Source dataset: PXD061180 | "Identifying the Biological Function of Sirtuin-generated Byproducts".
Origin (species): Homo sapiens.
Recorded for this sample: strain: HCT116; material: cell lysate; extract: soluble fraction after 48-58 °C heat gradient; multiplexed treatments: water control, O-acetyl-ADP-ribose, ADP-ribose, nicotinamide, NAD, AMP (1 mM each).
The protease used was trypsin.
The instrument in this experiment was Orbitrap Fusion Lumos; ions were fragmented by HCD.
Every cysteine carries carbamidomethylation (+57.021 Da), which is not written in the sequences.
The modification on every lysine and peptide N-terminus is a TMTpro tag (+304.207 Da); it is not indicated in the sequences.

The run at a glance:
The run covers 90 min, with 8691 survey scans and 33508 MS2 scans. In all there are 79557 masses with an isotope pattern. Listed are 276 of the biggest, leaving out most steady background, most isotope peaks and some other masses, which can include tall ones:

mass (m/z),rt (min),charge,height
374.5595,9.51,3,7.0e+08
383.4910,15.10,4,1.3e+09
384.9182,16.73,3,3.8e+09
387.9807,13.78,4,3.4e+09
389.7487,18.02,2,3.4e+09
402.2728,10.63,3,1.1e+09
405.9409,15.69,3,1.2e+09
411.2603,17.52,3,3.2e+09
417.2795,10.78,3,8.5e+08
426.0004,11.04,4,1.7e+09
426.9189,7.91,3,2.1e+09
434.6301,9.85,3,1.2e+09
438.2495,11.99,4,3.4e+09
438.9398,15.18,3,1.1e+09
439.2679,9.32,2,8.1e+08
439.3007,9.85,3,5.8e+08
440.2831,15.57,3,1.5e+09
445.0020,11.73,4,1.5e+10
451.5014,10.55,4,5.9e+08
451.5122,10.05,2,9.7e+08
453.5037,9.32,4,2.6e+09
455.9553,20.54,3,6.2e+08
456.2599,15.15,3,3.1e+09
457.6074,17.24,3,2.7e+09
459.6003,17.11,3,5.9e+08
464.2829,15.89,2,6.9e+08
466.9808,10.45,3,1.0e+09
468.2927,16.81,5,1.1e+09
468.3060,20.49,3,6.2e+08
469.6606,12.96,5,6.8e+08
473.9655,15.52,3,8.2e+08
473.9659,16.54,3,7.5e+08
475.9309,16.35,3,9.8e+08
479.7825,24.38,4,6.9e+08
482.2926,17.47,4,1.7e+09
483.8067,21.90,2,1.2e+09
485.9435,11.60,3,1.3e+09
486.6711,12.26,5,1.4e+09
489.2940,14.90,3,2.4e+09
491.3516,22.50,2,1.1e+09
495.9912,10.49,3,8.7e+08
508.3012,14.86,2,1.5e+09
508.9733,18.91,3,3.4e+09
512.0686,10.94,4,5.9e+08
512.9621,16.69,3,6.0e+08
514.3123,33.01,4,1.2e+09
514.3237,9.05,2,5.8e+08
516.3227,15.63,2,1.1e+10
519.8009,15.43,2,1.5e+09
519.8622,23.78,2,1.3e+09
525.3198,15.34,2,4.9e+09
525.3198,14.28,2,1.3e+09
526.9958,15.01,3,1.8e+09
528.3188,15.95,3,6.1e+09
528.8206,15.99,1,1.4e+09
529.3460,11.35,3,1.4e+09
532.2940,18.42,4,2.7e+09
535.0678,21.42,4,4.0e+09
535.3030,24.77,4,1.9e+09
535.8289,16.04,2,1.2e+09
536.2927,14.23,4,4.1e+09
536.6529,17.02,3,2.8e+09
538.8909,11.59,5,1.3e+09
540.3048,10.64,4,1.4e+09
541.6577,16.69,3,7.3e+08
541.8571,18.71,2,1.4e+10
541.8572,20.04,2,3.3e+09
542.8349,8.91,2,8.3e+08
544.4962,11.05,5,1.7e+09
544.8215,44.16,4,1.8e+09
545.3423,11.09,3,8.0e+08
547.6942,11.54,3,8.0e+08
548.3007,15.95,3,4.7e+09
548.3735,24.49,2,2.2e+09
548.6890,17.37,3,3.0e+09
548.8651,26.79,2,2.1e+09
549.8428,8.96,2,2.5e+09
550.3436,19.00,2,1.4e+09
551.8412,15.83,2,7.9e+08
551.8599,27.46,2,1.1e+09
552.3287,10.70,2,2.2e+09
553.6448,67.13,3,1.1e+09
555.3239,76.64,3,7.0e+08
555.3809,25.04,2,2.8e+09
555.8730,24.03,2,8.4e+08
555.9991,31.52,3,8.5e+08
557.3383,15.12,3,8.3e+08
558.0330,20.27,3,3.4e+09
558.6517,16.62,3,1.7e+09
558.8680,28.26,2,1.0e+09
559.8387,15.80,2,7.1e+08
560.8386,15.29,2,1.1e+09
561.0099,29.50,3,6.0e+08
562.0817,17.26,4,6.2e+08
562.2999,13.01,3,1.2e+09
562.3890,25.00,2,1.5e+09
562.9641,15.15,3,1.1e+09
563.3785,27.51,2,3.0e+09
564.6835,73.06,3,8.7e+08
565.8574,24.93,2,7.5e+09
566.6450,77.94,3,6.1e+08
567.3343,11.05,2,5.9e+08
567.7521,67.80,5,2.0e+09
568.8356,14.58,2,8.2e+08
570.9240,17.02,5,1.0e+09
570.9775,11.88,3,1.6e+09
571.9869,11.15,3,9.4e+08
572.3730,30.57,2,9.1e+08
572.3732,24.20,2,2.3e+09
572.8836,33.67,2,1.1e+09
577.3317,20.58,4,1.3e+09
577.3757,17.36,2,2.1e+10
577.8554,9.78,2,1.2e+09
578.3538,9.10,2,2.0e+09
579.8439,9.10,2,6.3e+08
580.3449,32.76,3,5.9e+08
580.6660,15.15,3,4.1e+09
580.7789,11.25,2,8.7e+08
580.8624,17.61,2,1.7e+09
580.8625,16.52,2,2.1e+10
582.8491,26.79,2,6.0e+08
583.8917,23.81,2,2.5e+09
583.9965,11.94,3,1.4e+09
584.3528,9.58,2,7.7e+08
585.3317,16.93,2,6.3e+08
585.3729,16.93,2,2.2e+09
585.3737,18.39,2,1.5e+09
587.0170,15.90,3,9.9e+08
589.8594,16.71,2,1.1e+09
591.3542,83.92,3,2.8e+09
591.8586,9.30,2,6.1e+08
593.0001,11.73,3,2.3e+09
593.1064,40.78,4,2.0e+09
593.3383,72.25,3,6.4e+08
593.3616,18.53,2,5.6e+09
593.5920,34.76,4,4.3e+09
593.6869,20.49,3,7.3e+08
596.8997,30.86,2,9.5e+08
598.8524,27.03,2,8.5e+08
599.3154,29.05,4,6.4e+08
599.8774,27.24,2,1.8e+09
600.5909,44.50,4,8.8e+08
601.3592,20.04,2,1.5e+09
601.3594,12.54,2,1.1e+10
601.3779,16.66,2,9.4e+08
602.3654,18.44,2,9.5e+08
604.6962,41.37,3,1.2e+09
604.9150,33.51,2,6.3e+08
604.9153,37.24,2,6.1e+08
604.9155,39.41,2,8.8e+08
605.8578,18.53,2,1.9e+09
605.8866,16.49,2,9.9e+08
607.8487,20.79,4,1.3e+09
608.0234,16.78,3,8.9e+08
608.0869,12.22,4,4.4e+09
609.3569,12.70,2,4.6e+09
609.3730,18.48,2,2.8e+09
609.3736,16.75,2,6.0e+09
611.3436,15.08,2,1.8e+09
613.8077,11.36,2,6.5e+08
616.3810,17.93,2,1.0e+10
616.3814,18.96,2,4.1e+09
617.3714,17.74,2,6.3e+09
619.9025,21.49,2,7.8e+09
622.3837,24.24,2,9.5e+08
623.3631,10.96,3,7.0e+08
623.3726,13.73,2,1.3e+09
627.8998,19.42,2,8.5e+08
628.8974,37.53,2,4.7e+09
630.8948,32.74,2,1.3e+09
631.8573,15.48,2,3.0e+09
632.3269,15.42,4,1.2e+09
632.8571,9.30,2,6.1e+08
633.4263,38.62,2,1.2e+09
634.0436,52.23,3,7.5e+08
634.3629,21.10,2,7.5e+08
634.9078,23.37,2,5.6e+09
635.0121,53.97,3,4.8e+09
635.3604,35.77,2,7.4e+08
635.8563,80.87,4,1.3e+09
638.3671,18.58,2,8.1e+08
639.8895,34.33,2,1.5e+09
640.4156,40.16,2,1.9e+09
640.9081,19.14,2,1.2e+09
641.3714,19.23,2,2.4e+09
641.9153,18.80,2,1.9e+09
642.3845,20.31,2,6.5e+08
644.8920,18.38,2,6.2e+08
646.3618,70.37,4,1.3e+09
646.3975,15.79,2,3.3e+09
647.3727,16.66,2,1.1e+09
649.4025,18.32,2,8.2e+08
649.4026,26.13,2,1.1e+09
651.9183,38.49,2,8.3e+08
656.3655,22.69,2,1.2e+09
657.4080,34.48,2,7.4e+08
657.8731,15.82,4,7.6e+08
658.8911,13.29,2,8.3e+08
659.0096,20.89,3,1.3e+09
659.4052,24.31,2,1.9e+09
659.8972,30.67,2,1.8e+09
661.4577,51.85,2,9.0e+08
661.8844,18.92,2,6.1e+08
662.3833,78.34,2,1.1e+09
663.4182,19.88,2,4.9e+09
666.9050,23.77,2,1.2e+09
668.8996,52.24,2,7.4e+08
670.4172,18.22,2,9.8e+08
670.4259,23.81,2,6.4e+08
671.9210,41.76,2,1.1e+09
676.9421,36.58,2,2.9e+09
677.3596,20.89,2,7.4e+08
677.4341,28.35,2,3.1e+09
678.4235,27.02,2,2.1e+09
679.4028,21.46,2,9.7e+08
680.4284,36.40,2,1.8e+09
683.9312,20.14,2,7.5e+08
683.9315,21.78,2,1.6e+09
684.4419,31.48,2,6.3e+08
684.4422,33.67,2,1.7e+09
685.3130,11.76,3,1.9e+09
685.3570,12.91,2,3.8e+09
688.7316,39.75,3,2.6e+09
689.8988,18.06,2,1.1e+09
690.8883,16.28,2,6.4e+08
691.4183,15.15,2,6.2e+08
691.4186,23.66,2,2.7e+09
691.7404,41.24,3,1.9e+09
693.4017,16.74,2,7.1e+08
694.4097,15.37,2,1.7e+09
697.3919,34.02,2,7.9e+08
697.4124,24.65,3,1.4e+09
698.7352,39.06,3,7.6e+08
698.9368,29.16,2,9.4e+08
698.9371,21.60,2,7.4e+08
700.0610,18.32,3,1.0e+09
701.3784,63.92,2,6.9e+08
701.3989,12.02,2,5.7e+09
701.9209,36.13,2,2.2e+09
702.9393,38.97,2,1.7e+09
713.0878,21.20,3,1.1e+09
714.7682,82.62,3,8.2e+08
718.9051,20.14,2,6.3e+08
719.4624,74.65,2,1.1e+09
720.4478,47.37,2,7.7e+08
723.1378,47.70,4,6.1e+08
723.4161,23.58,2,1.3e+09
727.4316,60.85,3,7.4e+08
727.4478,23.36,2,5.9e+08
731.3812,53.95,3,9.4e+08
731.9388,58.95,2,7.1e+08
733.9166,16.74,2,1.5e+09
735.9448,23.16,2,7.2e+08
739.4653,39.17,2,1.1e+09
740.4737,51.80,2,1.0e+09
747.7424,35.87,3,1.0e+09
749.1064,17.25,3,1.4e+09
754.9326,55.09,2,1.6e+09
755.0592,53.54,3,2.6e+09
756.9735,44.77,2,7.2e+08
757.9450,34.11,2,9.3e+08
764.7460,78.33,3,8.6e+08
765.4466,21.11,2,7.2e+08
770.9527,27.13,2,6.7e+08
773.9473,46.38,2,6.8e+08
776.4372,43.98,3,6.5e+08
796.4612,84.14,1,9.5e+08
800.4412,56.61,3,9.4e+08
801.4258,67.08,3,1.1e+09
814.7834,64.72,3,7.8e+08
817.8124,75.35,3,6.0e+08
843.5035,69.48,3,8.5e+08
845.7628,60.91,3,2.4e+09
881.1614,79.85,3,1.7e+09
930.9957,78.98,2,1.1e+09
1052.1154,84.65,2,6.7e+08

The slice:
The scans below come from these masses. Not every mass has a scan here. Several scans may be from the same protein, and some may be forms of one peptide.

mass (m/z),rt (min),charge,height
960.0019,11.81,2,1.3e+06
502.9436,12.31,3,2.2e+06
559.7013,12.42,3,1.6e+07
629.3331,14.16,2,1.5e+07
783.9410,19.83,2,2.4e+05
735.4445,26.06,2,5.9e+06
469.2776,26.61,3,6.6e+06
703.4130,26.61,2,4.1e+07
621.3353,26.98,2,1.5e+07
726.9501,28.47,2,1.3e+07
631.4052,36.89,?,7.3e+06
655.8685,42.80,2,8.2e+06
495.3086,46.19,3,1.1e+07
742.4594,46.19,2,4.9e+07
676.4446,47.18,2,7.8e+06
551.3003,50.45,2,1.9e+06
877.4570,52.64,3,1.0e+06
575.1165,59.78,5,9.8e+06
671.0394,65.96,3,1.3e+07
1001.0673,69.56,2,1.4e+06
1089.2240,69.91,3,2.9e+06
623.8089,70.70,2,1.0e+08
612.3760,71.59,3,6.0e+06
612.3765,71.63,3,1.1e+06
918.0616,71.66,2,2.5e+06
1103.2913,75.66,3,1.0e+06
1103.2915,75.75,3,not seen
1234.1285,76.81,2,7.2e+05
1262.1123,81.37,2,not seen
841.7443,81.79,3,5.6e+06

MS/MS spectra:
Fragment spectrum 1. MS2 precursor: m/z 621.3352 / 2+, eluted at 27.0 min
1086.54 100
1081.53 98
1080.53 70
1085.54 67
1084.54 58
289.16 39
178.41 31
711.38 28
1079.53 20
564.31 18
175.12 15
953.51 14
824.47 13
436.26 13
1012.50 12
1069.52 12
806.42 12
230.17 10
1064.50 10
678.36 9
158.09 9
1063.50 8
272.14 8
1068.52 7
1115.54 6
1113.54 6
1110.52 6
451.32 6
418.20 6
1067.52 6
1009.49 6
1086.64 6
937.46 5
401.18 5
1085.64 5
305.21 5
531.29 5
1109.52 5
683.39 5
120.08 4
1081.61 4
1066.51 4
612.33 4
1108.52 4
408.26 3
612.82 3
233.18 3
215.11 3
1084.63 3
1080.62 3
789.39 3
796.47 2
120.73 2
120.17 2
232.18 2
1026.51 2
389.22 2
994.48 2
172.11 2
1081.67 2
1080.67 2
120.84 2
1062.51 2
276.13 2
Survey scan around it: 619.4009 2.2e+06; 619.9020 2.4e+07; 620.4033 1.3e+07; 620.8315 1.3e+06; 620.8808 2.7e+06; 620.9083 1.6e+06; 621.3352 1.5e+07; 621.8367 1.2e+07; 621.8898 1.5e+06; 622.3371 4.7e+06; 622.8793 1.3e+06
Possible sequences:
  MQFIEGGR (confident, 99%)
Source protein: Protein transport protein Sec24C (SEC24C, P53992) (or a close relative)
Fragment ions: 175.12 is y1, 289.16 is y3, 418.20 is y4, 531.29 is y5, 678.36 is y6, 806.42 is y7, 436.26 is b1, 564.31 is b2, 711.38 is b3, 824.47 is b4, 953.51 is b5, 158.09 is y1-NH3, 215.11 is y2-NH3, 272.14 is y3-NH3, 401.18 is y4-NH3, 789.39 is y7-NH3, 408.26 is a1, 683.39 is a3, 796.47 is a4, 612.33 is precursor-H2O^2, 612.82 is precursor-NH3^2, 389.22 is QFI internal, 120.08 is immonium F, 305.21 is intact tag

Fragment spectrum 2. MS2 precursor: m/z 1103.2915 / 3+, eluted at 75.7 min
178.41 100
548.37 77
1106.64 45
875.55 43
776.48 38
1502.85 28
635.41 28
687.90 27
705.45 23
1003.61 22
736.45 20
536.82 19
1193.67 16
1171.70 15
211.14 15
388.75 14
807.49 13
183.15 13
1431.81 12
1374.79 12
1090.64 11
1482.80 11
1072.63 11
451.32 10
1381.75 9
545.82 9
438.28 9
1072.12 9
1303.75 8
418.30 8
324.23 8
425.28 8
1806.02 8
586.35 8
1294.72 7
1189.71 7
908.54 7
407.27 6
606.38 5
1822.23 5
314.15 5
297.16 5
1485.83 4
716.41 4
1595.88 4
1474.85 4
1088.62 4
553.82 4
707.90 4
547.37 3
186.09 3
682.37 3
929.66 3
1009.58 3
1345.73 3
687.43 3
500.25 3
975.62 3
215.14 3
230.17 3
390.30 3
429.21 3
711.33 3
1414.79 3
Possible sequences:
  ISTVAVQSVNAGAPLITSTSPTTATSPK (confident, 99%)
Source protein: ETS-related transcription factor Elf-2 (ELF2, Q15723)
Fragment ions: 451.32 is y1, 548.37 is y2, 635.41 is y3, 736.45 is y4, 807.49 is y5, 908.54 is y6, 1009.58 is y7, 1106.64 is y8, 553.82 is y8^2, 1193.67 is y9, 1294.72 is y10, 1381.75 is y11, 1482.80 is y12, 1595.88 is y13, 1806.02 is y15, 418.30 is b1, 606.38 is b3, 705.45 is b4, 776.48 is b5, 875.55 is b6, 1003.61 is b7, 1090.64 is b8, 1189.71 is b9, 1303.75 is b10, 1374.79 is b11, 1431.81 is b12, 1502.85 is b13, 1088.62 is y8-H2O, 682.37 is y11-H2O^2, 687.43 is b4-H2O, 1072.63 is b8-H2O, 1171.70 is b9-H2O, 1414.79 is b12-NH3, 1485.83 is b13-NH3, 390.30 is a1, 975.62 is a7, 1474.85 is a13, 183.15 is PL-CO internal, 186.09 is NA internal, 211.14 is PL internal, 215.14 is IT internal, 297.16 is AGAP internal, 314.15 is NAGA internal, 324.23 is PLI internal, 425.28 is PLIT internal, 429.21 is QSVN internal

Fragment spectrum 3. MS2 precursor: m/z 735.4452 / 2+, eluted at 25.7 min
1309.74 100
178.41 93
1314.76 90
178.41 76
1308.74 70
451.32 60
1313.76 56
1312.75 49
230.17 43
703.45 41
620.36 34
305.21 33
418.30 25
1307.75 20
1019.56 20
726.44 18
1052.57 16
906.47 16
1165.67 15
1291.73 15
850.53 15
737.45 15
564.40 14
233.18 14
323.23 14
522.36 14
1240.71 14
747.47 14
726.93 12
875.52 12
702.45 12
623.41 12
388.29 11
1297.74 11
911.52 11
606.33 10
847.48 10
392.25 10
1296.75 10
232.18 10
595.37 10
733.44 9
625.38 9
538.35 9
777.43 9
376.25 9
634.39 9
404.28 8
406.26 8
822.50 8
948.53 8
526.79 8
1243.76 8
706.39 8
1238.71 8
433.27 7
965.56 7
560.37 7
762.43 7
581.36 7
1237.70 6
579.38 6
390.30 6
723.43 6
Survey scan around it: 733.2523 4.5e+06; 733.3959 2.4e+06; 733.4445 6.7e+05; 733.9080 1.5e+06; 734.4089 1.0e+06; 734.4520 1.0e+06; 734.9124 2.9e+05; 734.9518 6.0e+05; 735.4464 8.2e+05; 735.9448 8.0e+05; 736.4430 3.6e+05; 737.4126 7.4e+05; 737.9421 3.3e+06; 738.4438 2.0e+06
Possible sequences:
  SLDINTAK (confident, 99%)
Source protein: DCN1-like protein 4 (DCUN1D4, Q92564)
Fragment ions: 451.32 is y1, 522.36 is y2, 623.41 is y3, 737.45 is y4, 850.53 is y5, 965.56 is y6, 392.25 is b1, 620.36 is b3, 733.44 is b4, 847.48 is b5, 948.53 is b6, 1019.56 is b7, 726.44 is precursor-H2O^2, 726.93 is precursor-NH3^2, 305.21 is intact tag

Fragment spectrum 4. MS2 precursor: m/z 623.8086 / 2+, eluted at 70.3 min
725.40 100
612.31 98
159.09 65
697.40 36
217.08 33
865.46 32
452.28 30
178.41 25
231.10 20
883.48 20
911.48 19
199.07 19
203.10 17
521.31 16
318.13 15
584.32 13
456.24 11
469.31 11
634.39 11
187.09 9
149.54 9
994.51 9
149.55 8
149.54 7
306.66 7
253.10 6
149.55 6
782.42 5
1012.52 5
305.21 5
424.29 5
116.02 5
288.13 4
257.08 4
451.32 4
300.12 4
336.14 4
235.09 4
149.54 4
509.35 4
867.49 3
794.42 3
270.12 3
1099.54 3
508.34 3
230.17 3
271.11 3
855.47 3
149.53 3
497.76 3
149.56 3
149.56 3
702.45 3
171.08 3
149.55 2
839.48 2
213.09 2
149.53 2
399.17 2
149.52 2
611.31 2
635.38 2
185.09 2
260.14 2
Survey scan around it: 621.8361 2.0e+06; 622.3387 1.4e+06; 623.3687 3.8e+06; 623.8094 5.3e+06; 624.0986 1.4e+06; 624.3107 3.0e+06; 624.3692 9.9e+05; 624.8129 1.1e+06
Possible sequences:
  FCIWTES (probable, 95%)
Source protein: Large ribosomal subunit protein uL4 (RPL4, P36578)
Fragment ions: 235.09 is y2, 336.14 is y3, 452.28 is b1, 612.31 is b2, 725.40 is b3, 911.48 is b4, 1012.52 is b5, 217.08 is y2-H2O, 318.13 is y3-H2O, 994.51 is b5-H2O, 424.29 is a1, 584.32 is a2, 697.40 is a3, 883.48 is a4, 203.10 is TE-CO internal, 213.09 is TE-H2O internal, 231.10 is TE internal, 260.14 is WT-CO internal, 270.12 is WT-H2O internal, 288.13 is WT internal, 159.09 is immonium W, 305.21 is intact tag

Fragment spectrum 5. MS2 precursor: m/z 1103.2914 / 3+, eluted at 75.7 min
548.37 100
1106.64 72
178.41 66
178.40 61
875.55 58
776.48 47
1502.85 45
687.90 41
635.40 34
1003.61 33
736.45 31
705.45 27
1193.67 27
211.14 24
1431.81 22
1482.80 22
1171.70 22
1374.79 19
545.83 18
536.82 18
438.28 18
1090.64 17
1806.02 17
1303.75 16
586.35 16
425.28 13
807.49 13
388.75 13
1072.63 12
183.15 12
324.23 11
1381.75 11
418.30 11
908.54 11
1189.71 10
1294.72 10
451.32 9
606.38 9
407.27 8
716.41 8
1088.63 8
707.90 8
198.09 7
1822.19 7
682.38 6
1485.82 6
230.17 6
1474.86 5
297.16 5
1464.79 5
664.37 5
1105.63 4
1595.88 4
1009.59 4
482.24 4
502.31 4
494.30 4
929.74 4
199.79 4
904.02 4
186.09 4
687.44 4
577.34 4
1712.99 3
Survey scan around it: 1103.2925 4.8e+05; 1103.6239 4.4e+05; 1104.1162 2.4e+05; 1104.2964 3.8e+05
The same precursor as scan 2 and at about the same time. Recurring here: scan 2's y7, y8, y9, y10, y11, y12, y13 and y15.
Possible sequences:
  ISTVAVQSVNAGAPLITSTSPTTATSPK (confident, 99%)
Source protein: ETS-related transcription factor Elf-2 (ELF2, Q15723)
Fragment ions: 451.32 is y1, 548.37 is y2, 635.40 is y3, 736.45 is y4, 807.49 is y5, 908.54 is y6, 1009.59 is y7, 1106.64 is y8, 1193.67 is y9, 1294.72 is y10, 1381.75 is y11, 1482.80 is y12, 1595.88 is y13, 1806.02 is y15, 418.30 is b1, 606.38 is b3, 705.45 is b4, 776.48 is b5, 875.55 is b6, 1003.61 is b7, 1090.64 is b8, 1189.71 is b9, 1303.75 is b10, 1374.79 is b11, 1431.81 is b12, 1502.85 is b13, 1712.99 is b15, 1088.63 is y8-H2O, 682.38 is y11-H2O^2, 1464.79 is y12-H2O, 687.44 is b4-H2O, 1072.63 is b8-H2O, 1171.70 is b9-H2O, 1485.82 is b13-NH3, 1474.86 is a13, 183.15 is PL-CO internal, 186.09 is NA internal, 211.14 is PL internal, 297.16 is AGAP internal, 324.23 is PLI internal, 425.28 is PLIT internal

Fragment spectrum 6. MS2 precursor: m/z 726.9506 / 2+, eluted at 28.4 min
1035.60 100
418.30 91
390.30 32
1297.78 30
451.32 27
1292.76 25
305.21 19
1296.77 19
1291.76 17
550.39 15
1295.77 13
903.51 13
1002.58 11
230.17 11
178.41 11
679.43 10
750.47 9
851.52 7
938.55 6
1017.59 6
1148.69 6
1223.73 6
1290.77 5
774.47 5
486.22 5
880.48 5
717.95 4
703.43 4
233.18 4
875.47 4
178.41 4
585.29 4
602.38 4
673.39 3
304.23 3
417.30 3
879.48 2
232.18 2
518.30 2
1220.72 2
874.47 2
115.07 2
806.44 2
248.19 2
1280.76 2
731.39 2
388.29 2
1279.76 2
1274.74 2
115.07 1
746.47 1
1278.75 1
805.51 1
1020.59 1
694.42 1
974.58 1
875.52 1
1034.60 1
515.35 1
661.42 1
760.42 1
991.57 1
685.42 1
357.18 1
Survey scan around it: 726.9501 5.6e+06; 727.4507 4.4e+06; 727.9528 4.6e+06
Possible sequences:
  LPSTAEVK (confident, 99%)
Source protein: Nuclear factor NF-kappa-B p100 subunit (NFKB2, Q00653)
Fragment ions: 451.32 is y1, 550.39 is y2, 679.43 is y3, 750.47 is y4, 851.52 is y5, 938.55 is y6, 1035.60 is y7, 518.30 is y7^2, 418.30 is b1, 515.35 is b2, 602.38 is b3, 703.43 is b4, 774.47 is b5, 903.51 is b6, 1002.58 is b7, 661.42 is y3-H2O, 1017.59 is y7-H2O, 685.42 is b4-H2O, 390.30 is a1, 746.47 is a5, 875.52 is a6, 974.58 is a7, 717.95 is precursor-H2O^2, 357.18 is PSTA internal, 486.22 is PSTAE internal, 585.29 is PSTAEV internal, 305.21 is intact tag

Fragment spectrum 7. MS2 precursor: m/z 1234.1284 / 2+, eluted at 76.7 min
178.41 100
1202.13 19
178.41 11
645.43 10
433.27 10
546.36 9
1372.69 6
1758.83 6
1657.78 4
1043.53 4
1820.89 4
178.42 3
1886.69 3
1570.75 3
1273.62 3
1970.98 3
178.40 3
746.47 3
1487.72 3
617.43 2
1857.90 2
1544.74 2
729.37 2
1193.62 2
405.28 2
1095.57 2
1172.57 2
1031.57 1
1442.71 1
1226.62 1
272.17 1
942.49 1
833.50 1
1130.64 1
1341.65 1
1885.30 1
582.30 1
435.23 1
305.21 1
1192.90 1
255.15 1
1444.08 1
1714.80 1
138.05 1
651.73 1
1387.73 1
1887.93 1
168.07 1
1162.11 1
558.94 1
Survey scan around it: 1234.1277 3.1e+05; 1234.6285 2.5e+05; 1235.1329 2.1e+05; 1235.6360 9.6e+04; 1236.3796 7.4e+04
Possible sequences:
  QLVTSM[Oxidation]DVTETNVFFYPR (confident, 99%)
Source protein: Protein transport protein Sec24C (SEC24C, P53992)
Fragment ions: 272.17 is y2, 435.23 is y3, 582.30 is y4, 729.37 is y5, 942.49 is y7, 1043.53 is y8, 1172.57 is y9, 1273.62 is y10, 1372.69 is y11, 1487.72 is y12, 433.27 is b1, 546.36 is b2, 645.43 is b3, 746.47 is b4, 833.50 is b5, 1095.57 is b7, 255.15 is y2-NH3, 1570.75 is y13-CH4SO, 1657.78 is y14-CH4SO, 1758.83 is y15-CH4SO, 1857.90 is y16-CH4SO, 1970.98 is y17-CH4SO, 1031.57 is b7-CH4SO, 1130.64 is b8-CH4SO, 405.28 is a1, 617.43 is a3, 1202.13 is precursor-CH4SO^2, 305.21 is intact tag

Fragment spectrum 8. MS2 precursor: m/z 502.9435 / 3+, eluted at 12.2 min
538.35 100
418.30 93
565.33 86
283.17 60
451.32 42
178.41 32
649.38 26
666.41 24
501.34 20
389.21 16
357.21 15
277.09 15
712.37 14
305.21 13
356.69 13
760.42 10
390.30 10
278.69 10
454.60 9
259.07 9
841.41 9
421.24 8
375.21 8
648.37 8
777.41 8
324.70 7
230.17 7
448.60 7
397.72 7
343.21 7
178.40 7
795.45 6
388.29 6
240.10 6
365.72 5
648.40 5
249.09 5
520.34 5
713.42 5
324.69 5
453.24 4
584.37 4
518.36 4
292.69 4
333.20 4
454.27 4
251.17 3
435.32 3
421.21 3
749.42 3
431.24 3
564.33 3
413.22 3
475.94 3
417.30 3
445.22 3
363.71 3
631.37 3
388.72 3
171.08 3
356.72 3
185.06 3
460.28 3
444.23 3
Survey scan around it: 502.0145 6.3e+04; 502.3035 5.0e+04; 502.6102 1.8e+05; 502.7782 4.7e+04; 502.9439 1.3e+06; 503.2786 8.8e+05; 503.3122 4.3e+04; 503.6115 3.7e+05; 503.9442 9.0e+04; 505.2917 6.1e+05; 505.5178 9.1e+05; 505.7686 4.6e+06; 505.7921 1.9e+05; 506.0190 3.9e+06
Possible sequences:
  LM[Oxidation]M[Oxidation]EQSK (confident, 99%)
Source protein: A-kinase anchor protein 8-like (AKAP8L, Q9ULX6)
Fragment ions: 451.32 is y1, 538.35 is y2, 666.41 is y3, 795.45 is y4, 418.30 is b1, 565.33 is b2, 712.37 is b3, 841.41 is b4, 520.34 is y2-H2O, 648.40 is y3-H2O, 649.38 is y3-NH3, 324.70 is y3-H2O^2, 501.34 is b2-CH4SO, 648.37 is b3-CH4SO, 777.41 is b4-CH4SO, 390.30 is a1, 249.09 is M[Oxidation]E-CO internal, 259.07 is M[Oxidation]E-H2O internal, 277.09 is M[Oxidation]E internal, 305.21 is intact tag

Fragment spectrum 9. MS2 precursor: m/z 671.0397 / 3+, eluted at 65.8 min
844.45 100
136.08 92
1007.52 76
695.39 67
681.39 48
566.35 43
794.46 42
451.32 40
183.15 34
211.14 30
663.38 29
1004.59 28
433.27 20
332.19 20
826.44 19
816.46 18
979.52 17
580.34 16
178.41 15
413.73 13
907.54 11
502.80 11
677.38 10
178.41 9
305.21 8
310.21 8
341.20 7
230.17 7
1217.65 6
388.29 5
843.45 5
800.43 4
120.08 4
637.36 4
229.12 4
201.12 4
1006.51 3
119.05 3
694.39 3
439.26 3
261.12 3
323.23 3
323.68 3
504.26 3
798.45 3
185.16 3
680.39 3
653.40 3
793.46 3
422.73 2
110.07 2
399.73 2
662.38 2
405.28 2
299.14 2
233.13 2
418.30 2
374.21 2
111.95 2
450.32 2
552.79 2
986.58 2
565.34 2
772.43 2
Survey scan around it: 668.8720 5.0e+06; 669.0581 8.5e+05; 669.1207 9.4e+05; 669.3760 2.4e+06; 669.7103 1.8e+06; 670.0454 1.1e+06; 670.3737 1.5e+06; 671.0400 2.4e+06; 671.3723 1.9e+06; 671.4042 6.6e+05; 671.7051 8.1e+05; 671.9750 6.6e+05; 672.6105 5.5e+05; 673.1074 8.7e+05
Possible sequences:
  QFTYYPLVEDK (confident, 99%)
Source protein: Nuclear factor NF-kappa-B p100 subunit (NFKB2, Q00653)
Fragment ions: 451.32 is y1, 566.35 is y2, 695.39 is y3, 794.46 is y4, 907.54 is y5, 1004.59 is y6, 502.80 is y6^2, 433.27 is b1, 580.34 is b2, 681.39 is b3, 844.45 is b4, 1007.52 is b5, 1217.65 is b7, 677.38 is y3-H2O, 986.58 is y6-H2O, 663.38 is b3-H2O, 826.44 is b4-H2O, 405.28 is a1, 653.40 is a3, 816.46 is a4, 979.52 is a5, 183.15 is PL-CO internal, 201.12 is VE-CO internal, 211.14 is PL internal, 229.12 is VE internal, 233.13 is YP-CO internal, 261.12 is YP internal, 310.21 is PLV internal, 374.21 is YPL internal, 439.26 is PLVE internal, 120.08 is immonium F, 136.08 is immonium Y, 305.21 is intact tag

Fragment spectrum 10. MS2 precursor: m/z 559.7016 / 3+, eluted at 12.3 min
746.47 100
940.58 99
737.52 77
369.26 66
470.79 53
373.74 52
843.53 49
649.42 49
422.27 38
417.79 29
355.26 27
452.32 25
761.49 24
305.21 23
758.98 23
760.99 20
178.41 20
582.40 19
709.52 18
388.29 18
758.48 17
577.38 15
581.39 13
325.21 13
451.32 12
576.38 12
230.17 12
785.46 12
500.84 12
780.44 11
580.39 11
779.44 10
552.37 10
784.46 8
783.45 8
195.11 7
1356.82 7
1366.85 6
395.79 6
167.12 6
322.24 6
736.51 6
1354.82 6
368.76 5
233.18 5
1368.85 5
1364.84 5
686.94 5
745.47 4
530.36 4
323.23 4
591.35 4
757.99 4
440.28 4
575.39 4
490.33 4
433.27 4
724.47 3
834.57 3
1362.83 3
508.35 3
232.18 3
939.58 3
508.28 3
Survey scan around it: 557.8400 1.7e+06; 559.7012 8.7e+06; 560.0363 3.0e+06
Possible sequences:
  KPPPPTK (confident, 99%)
Source protein: Protein PRRC2A (PRRC2A, P48634)
Fragment ions: 451.32 is y1, 552.37 is y2, 649.42 is y3, 325.21 is y3^2, 746.47 is y4, 373.74 is y4^2, 843.53 is y5, 422.27 is y5^2, 940.58 is y6, 470.79 is y6^2, 737.52 is b1, 369.26 is b1^2, 834.57 is b2, 417.79 is b2^2, 709.52 is a1, 167.12 is PP-CO internal, 195.11 is PP internal, 305.21 is intact tag

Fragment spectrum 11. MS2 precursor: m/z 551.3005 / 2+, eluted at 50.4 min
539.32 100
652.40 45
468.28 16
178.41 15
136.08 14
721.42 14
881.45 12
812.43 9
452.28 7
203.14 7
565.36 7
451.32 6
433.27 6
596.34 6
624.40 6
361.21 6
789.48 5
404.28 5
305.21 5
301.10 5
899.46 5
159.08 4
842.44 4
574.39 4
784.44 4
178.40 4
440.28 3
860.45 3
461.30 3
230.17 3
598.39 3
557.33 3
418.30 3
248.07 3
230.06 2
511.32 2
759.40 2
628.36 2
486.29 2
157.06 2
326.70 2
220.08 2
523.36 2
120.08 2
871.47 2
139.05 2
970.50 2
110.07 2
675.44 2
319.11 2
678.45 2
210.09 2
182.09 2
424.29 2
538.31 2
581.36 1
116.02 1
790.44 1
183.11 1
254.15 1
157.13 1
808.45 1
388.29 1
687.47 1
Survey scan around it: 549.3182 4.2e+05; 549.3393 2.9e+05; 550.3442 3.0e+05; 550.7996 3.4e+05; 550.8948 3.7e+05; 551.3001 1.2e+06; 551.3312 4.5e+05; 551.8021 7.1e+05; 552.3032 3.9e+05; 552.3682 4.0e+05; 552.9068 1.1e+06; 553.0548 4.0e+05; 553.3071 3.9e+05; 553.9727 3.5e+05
Possible sequences:
  YAICSAL (probable, 95%)
Source protein: Large ribosomal subunit protein uL4 (RPL4, P36578)
Fragment ions: 203.14 is y2, 468.28 is b1, 539.32 is b2, 652.40 is b3, 812.43 is b4, 899.46 is b5, 970.50 is b6, 881.45 is b5-H2O, 440.28 is a1, 511.32 is a2, 624.40 is a3, 784.44 is a4, 871.47 is a5, 159.08 is SA internal, 220.08 is CS-CO internal, 230.06 is CS-H2O internal, 248.07 is CS internal, 301.10 is CSA-H2O internal, 319.11 is CSA internal, 136.08 is immonium Y, 305.21 is intact tag

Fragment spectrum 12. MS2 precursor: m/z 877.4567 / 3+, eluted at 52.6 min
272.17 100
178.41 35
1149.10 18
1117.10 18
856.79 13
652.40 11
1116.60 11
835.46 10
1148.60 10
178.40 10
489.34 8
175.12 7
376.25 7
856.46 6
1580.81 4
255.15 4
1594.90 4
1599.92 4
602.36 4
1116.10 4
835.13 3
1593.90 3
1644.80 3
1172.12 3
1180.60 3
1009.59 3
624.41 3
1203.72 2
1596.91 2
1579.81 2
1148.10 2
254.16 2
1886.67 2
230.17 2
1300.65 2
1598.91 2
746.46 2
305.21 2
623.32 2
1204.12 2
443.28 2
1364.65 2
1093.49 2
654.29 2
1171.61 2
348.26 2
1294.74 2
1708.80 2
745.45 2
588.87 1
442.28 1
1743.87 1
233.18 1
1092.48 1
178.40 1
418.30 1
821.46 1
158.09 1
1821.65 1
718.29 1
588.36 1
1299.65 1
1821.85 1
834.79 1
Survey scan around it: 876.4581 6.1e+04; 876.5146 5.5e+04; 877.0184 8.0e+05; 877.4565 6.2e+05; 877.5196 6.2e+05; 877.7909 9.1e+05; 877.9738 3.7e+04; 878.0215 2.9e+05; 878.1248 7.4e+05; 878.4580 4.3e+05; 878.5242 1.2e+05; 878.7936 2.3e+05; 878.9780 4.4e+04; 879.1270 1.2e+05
Possible sequences:
  ALYPGALGRPPPM[Oxidation]PPM[Oxidation]NFDPR (probable, 90%)
Source protein: Protein PRRC2A (PRRC2A, P48634)
Fragment ions: 175.12 is y1, 272.17 is y2, 376.25 is b1, 489.34 is b2, 652.40 is b3, 1203.72 is b9, 602.36 is b9^2, 821.46 is b13^2, 158.09 is y1-NH3, 254.16 is y2-H2O, 255.15 is y2-NH3, 348.26 is a1, 624.41 is a3, 718.29 is PPM[Oxidation]NFD internal, 305.21 is intact tag

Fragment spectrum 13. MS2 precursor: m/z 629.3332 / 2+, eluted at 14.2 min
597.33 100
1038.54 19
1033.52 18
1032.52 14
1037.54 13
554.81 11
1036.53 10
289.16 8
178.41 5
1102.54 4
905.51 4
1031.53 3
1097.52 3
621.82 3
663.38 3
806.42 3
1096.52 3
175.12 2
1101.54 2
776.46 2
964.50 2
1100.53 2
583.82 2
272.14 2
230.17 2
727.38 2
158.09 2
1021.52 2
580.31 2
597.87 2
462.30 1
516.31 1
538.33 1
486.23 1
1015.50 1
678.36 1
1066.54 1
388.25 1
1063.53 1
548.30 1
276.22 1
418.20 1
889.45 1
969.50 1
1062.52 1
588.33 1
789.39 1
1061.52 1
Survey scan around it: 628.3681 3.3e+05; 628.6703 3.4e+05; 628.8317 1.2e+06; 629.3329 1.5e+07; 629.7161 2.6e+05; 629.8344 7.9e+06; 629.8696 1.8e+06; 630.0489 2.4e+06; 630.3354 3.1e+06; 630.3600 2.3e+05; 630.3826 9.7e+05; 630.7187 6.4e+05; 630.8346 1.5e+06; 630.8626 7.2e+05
Against scan 1, the neutral mass is about 16.00 Da heavier. Shared peaks include that scan's y1, y3, y4, y6 and y7. Moved by the same mass: that scan's b2 to 580.31, b3 to 727.38, b5 to 969.50.
Possible sequences:
  M[Oxidation]QFIEGGR (probable, 90%)
Source protein: Protein transport protein Sec24C (SEC24C, P53992) (or a close relative)
Fragment ions: 175.12 is y1, 289.16 is y3, 418.20 is y4, 678.36 is y6, 806.42 is y7, 580.31 is b2, 727.38 is b3, 969.50 is b5, 158.09 is y1-NH3, 272.14 is y3-NH3, 789.39 is y7-NH3, 516.31 is b2-CH4SO, 663.38 is b3-CH4SO, 776.46 is b4-CH4SO, 905.51 is b5-CH4SO, 597.33 is precursor-CH4SO^2

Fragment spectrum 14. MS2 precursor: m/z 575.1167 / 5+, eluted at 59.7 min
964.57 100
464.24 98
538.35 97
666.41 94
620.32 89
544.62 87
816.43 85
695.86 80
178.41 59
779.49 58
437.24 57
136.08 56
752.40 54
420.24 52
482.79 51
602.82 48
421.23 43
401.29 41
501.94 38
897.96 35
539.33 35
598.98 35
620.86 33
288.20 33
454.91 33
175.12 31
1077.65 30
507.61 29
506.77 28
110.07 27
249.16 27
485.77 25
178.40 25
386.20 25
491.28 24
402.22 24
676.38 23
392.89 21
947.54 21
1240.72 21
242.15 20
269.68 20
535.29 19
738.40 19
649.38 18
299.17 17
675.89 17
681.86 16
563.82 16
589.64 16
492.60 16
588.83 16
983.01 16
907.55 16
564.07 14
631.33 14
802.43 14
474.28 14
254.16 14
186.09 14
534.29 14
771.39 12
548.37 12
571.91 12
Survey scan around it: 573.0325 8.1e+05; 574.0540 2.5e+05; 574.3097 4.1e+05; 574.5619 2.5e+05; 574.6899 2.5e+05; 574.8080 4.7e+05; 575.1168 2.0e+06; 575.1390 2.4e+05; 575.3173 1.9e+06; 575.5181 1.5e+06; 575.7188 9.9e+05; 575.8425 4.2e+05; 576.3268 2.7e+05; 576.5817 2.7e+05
Possible sequences:
  DAEPRPPHGELQYLGQIQHILR (confident, 99%)
Source protein: Thymidylate synthase (TYMS, P04818)
Fragment ions: 175.12 is y1, 288.20 is y2, 401.29 is y3, 538.35 is y4, 269.68 is y4^2, 666.41 is y5, 779.49 is y6, 907.55 is y7, 964.57 is y8, 482.79 is y8^2, 1077.65 is y9, 539.33 is y9^2, 1240.72 is y10, 620.86 is y10^2, 420.24 is b1, 491.28 is b2, 620.32 is b3, 437.24 is b5^2, 485.77 is b6^2, 534.29 is b7^2, 602.82 is b8^2, 402.22 is b8^3, 631.33 is b9^2, 421.23 is b9^3, 695.86 is b10^2, 464.24 is b10^3, 752.40 is b11^2, 501.94 is b11^3, 816.43 is b12^2, 544.62 is b12^3, 897.96 is b13^2, 598.98 is b13^3, 983.01 is b15^2, 649.38 is y5-NH3, 947.54 is y8-NH3, 474.28 is y8-NH3^2, 676.38 is y11-NH3^2, 186.09 is GQ internal, 242.15 is LQ internal, 254.16 is PR internal, 299.17 is LGQ internal, 110.07 is immonium H, 136.08 is immonium Y

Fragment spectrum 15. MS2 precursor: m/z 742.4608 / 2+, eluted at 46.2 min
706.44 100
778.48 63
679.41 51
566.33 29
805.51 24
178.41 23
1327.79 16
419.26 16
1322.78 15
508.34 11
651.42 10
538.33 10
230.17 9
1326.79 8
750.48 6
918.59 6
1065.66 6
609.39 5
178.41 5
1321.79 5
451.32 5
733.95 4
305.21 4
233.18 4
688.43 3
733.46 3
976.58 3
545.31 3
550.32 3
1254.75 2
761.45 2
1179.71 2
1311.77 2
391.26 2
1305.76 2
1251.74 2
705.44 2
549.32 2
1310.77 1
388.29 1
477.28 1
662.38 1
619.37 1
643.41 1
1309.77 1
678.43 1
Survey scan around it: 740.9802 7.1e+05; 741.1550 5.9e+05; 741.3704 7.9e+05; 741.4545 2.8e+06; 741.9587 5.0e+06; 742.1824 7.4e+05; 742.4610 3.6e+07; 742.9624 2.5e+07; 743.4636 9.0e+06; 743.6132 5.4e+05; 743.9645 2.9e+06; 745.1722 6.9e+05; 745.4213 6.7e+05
Possible sequences:
  NFIVPTGK (confident, 99%)
Source protein: Far upstream element-binding protein 1 (FUBP1, Q96AE4)
Fragment ions: 451.32 is y1, 508.34 is y2, 609.39 is y3, 706.44 is y4, 805.51 is y5, 918.59 is y6, 1065.66 is y7, 419.26 is b1, 566.33 is b2, 679.41 is b3, 778.48 is b4, 976.58 is b6, 688.43 is y4-H2O, 662.38 is b3-NH3, 761.45 is b4-NH3, 391.26 is a1, 538.33 is a2, 651.42 is a3, 750.48 is a4, 733.46 is precursor-H2O^2, 733.95 is precursor-NH3^2, 305.21 is intact tag

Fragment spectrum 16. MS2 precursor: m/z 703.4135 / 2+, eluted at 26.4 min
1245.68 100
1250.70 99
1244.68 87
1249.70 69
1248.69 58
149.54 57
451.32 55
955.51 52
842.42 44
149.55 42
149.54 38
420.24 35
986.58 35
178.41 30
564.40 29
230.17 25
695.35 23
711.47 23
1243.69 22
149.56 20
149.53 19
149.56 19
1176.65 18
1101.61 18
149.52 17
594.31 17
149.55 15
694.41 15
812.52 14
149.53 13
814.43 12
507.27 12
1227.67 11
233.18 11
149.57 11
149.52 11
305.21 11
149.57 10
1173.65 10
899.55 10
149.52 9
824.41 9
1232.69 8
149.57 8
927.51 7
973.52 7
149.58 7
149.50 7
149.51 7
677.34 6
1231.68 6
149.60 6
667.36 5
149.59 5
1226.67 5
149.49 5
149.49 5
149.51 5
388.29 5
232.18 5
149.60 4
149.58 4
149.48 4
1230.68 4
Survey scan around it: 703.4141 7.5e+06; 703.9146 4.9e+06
Possible sequences:
  DSSTFLK (confident, 99%)
Source protein: N(6)-adenosine-methyltransferase non-catalytic subunit METTL14 (METTL14, Q9HCE5)
Fragment ions: 451.32 is y1, 564.40 is y2, 711.47 is y3, 812.52 is y4, 899.55 is y5, 986.58 is y6, 420.24 is b1, 507.27 is b2, 594.31 is b3, 695.35 is b4, 842.42 is b5, 955.51 is b6, 677.34 is b4-H2O, 824.41 is b5-H2O, 667.36 is a4, 814.43 is a5, 927.51 is a6, 694.41 is precursor-H2O^2, 305.21 is intact tag

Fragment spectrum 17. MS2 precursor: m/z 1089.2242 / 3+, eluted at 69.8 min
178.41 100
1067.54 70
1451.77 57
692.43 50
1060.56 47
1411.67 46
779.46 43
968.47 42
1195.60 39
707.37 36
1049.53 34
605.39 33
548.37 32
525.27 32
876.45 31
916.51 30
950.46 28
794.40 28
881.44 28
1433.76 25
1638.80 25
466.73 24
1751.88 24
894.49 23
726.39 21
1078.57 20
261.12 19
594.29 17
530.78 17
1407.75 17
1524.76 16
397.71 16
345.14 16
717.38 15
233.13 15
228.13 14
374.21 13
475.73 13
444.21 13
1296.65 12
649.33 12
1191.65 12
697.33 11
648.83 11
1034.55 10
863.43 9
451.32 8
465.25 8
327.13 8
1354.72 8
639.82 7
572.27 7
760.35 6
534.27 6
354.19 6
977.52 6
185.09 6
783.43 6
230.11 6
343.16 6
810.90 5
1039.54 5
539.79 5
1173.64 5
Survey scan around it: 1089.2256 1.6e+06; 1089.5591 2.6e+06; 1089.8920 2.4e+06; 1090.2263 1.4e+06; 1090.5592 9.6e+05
Possible sequences: unassigned

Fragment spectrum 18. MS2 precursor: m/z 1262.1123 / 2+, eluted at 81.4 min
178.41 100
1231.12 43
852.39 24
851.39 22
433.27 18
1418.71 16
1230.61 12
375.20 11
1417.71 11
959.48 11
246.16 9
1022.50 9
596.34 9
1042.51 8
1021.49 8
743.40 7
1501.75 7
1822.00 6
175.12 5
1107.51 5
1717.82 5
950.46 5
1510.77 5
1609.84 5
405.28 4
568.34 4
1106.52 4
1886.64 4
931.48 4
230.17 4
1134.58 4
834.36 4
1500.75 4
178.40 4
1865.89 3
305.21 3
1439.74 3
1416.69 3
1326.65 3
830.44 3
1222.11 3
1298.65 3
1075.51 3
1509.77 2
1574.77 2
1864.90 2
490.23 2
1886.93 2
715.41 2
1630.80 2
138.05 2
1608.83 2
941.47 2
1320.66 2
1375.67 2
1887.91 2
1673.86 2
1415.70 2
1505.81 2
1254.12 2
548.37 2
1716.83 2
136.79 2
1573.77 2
Possible sequences:
  QYFSEM[Oxidation]PWLAVPYTDEAR (confident, 99%)
Source protein: Nucleoredoxin (NXN, Q6DKJ4)
Fragment ions: 175.12 is y1, 246.16 is y2, 375.20 is y3, 490.23 is y4, 851.39 is y7, 950.46 is y8, 1021.49 is y9, 1134.58 is y10, 1320.66 is y11, 1417.71 is y12, 433.27 is b1, 596.34 is b2, 743.40 is b3, 830.44 is b4, 959.48 is b5, 1106.52 is b6, 1573.77 is b10, 834.36 is y7-NH3, 1500.75 is y13-CH4SO, 1716.83 is y15-CH4SO, 941.47 is b5-H2O, 1042.51 is b6-CH4SO, 1509.77 is b10-CH4SO, 1608.83 is b11-CH4SO, 405.28 is a1, 568.34 is a2, 715.41 is a3, 931.48 is a5, 305.21 is intact tag, 1022.50 is y9 iso1, 1107.51 is b6 iso1, 1418.71 is y12 iso1, 1574.77 is b10 iso1

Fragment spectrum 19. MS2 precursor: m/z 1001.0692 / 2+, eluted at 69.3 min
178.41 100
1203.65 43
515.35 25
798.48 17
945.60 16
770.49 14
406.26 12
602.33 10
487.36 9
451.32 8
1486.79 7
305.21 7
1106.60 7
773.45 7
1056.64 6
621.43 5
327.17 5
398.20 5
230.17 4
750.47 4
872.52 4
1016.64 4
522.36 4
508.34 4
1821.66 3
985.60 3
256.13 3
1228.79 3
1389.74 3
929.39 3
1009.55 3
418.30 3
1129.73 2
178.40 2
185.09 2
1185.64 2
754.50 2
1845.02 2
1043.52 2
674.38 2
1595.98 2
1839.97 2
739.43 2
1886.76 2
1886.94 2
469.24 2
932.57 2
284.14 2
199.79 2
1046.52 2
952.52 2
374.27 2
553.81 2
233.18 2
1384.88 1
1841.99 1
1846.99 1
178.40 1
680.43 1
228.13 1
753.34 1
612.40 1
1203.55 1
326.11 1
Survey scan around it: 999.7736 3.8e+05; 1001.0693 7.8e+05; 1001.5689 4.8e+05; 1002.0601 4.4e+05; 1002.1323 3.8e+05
Possible sequences:
  PLPWPPGSDEVAK (confident, 99%)
Source protein: Protein PRRC2A (PRRC2A, P48634)
Fragment ions: 451.32 is y1, 522.36 is y2, 621.43 is y3, 750.47 is y4, 952.52 is y6, 1009.55 is y7, 1106.60 is y8, 553.81 is y8^2, 1203.65 is y9, 602.33 is y9^2, 1389.74 is y10, 1486.79 is y11, 515.35 is b2, 612.40 is b3, 798.48 is b4, 1185.64 is y9-H2O, 374.27 is a1, 487.36 is a2, 770.49 is a4, 305.21 is intact tag

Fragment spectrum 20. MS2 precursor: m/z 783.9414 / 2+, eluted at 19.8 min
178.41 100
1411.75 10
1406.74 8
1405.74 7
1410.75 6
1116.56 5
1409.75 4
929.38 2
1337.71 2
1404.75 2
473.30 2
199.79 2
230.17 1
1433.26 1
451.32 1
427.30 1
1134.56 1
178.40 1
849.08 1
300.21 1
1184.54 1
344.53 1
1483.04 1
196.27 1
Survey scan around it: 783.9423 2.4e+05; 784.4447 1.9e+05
Possible sequences: unidentified

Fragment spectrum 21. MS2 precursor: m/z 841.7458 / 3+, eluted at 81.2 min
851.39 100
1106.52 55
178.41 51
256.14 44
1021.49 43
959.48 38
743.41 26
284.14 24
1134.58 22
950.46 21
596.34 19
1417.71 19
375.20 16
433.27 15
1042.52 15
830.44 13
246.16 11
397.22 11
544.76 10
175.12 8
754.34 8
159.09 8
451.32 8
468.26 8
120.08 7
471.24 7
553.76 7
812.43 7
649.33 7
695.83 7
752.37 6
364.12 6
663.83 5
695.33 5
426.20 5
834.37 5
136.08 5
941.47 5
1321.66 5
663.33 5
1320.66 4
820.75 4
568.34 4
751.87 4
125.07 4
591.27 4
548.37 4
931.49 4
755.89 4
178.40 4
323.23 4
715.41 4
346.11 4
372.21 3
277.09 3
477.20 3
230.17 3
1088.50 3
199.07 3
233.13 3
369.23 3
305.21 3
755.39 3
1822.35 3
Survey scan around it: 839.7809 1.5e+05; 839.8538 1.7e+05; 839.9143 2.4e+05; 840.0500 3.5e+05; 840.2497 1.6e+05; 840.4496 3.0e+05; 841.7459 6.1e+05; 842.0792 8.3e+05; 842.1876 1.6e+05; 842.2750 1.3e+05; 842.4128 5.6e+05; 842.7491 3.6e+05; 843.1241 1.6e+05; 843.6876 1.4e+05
The same neutral mass as scan 18, in a different charge state and at about the same time. Recurring here: scan 18's y2, y3, y7, y8, y9, y10, y11 and y12.
Possible sequences:
  QYFSEM[Oxidation]PWLAVPYTDEAR (confident, 99%)
Source protein: Nucleoredoxin (NXN, Q6DKJ4)
Fragment ions: 175.12 is y1, 246.16 is y2, 375.20 is y3, 591.27 is y5, 754.34 is y6, 851.39 is y7, 426.20 is y7^2, 950.46 is y8, 1021.49 is y9, 1134.58 is y10, 1320.66 is y11, 1417.71 is y12, 433.27 is b1, 596.34 is b2, 743.41 is b3, 830.44 is b4, 959.48 is b5, 1106.52 is b6, 834.37 is y7-NH3, 812.43 is b4-H2O, 941.47 is b5-H2O, 1042.52 is b6-CH4SO, 1088.50 is b6-H2O, 568.34 is a2, 715.41 is a3, 931.49 is a5, 256.14 is PW-CO internal, 277.09 is EM[Oxidation] internal, 284.14 is PW internal, 346.11 is SEM[Oxidation]-H2O internal, 364.12 is SEM[Oxidation] internal, 397.22 is PWL internal, 468.26 is PWLA internal, 477.20 is PYTD internal, 120.08 is immonium F, 136.08 is immonium Y, 159.09 is immonium W, 305.21 is intact tag, 1321.66 is y11 iso1

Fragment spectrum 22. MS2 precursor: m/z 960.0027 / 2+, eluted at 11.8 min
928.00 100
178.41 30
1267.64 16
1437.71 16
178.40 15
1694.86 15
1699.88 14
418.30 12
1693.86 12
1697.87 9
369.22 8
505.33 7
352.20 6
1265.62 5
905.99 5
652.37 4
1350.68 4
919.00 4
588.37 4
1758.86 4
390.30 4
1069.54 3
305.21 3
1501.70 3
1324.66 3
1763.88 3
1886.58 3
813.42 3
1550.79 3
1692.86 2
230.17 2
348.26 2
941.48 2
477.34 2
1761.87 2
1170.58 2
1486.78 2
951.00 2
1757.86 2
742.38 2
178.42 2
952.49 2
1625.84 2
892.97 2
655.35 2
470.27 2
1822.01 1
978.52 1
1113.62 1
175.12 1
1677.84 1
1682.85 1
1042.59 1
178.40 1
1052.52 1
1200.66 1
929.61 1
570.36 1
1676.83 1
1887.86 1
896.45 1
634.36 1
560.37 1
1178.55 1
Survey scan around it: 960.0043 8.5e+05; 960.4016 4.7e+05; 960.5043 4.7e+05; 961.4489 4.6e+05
Possible sequences:
  LSM[Oxidation]PTQQASGQTPPR (confident, 99%)
Source protein: ETS-related transcription factor Elf-2 (ELF2, Q15723)
Fragment ions: 175.12 is y1, 369.22 is y3, 470.27 is y4, 655.35 is y6, 742.38 is y7, 813.42 is y8, 941.48 is y9, 1069.54 is y10, 1170.58 is y11, 1267.64 is y12, 1501.70 is y14, 418.30 is b1, 505.33 is b2, 652.37 is b3, 978.52 is b6, 352.20 is y3-NH3, 1350.68 is y13-CH4SO, 1437.71 is y14-CH4SO, 588.37 is b3-CH4SO, 634.36 is b3-H2O, 1042.59 is b7-CH4SO, 1113.62 is b8-CH4SO, 1200.66 is b9-CH4SO, 1486.78 is b12-CH4SO, 390.30 is a1, 477.34 is a2, 928.00 is precursor-CH4SO^2, 951.00 is precursor-H2O^2, 305.21 is intact tag

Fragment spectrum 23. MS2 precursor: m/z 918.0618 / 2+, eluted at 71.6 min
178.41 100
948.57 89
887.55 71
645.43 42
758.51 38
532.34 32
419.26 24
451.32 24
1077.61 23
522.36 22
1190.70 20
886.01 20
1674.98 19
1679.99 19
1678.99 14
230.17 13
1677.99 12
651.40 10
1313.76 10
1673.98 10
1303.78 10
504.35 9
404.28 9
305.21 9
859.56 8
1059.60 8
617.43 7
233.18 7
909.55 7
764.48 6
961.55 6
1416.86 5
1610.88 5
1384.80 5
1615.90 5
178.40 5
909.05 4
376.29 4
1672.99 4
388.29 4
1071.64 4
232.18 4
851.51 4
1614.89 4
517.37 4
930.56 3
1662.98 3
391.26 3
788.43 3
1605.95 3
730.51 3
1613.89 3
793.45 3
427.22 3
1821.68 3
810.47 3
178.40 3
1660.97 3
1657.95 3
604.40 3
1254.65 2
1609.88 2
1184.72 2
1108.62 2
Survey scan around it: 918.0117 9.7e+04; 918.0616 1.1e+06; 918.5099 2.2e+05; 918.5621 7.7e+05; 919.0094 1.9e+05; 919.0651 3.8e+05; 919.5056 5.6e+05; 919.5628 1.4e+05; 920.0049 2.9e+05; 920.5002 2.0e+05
Possible sequences:
  NLLLEPSLEAK (confident, 99%)
Source protein: Vacuolar protein sorting-associated protein 37A (VPS37A, Q8NEZ2)
Fragment ions: 451.32 is y1, 522.36 is y2, 651.40 is y3, 764.48 is y4, 851.51 is y5, 948.57 is y6, 1077.61 is y7, 1190.70 is y8, 1303.78 is y9, 1416.86 is y10, 419.26 is b1, 532.34 is b2, 645.43 is b3, 758.51 is b4, 887.55 is b5, 1071.64 is b7, 1184.72 is b8, 1313.76 is b9, 1384.80 is b10, 930.56 is y6-H2O, 1059.60 is y7-H2O, 391.26 is a1, 504.35 is a2, 617.43 is a3, 730.51 is a4, 859.56 is a5, 909.05 is precursor-H2O^2, 909.55 is precursor-NH3^2, 427.22 is LEPS internal, 305.21 is intact tag

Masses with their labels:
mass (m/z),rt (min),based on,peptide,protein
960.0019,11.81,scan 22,LSM[Oxidation]PTQQASGQTPPR,ELF2
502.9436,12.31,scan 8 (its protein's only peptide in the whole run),LM[Oxidation]M[Oxidation]EQSK,AKAP8L (rests on one peptide)
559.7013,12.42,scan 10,KPPPPTK,PRRC2A
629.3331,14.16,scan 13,M[Oxidation]QFIEGGR,SEC24C (or a close relative)
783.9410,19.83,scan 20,unknown,-
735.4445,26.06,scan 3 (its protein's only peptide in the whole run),SLDINTAK,DCUN1D4 (rests on one peptide)
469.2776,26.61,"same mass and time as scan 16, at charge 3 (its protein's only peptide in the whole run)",DSSTFLK,METTL14 (rests on one peptide)
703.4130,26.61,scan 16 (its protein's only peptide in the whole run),DSSTFLK,METTL14 (rests on one peptide)
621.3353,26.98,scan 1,MQFIEGGR,SEC24C (or a close relative)
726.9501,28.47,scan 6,LPSTAEVK,NFKB2
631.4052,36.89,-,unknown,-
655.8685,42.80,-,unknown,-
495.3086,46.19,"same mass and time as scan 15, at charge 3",NFIVPTGK,FUBP1
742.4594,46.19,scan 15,NFIVPTGK,FUBP1
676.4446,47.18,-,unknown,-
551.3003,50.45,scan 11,YAICSAL,RPL4
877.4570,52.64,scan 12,ALYPGALGRPPPM[Oxidation]PPM[Oxidation]NFDPR,PRRC2A
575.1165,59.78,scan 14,DAEPRPPHGELQYLGQIQHILR,TYMS
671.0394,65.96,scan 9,QFTYYPLVEDK,NFKB2
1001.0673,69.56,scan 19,PLPWPPGSDEVAK,PRRC2A
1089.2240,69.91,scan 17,unknown,-
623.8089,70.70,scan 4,FCIWTES,RPL4
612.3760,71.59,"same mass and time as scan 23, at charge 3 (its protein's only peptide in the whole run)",NLLLEPSLEAK,VPS37A (rests on one peptide)
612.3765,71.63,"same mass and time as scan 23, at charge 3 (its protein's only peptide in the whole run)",NLLLEPSLEAK,VPS37A (rests on one peptide)
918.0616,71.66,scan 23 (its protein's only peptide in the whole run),NLLLEPSLEAK,VPS37A (rests on one peptide)
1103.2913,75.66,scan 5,ISTVAVQSVNAGAPLITSTSPTTATSPK,ELF2
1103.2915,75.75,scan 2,ISTVAVQSVNAGAPLITSTSPTTATSPK,ELF2
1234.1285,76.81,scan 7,QLVTSM[Oxidation]DVTETNVFFYPR,SEC24C
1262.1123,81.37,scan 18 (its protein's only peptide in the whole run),QYFSEM[Oxidation]PWLAVPYTDEAR,NXN (rests on one peptide)
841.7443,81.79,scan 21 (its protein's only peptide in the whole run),QYFSEM[Oxidation]PWLAVPYTDEAR,NXN (rests on one peptide)

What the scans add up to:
- Scans 1, 7 and 13: 2 peptides of Protein transport protein Sec24C (SEC24C, P53992). These scans cover residues 436-443 and 933-950 of its 1094 residues. 1 of the peptides could also come from a close relative.
- Scans 2, 5 and 22: 2 peptides of ETS-related transcription factor Elf-2 (ELF2, Q15723). These scans cover residues 405-432 and 510-524 of its 593 residues.
- Scans 4 and 11: 2 peptides of Large ribosomal subunit protein uL4 (RPL4, P36578). These scans cover residues 122-128 and 249-255 of its 427 residues.
- Scans 6 and 9: 2 peptides of Nuclear factor NF-kappa-B p100 subunit (NFKB2, Q00653). These scans cover residues 322-332 and 856-863 of its 900 residues.
- Scans 10, 12 and 19: 3 peptides of Protein PRRC2A (PRRC2A, P48634). These scans cover residues 702-722, 863-875 and 954-960 of its 2157 residues.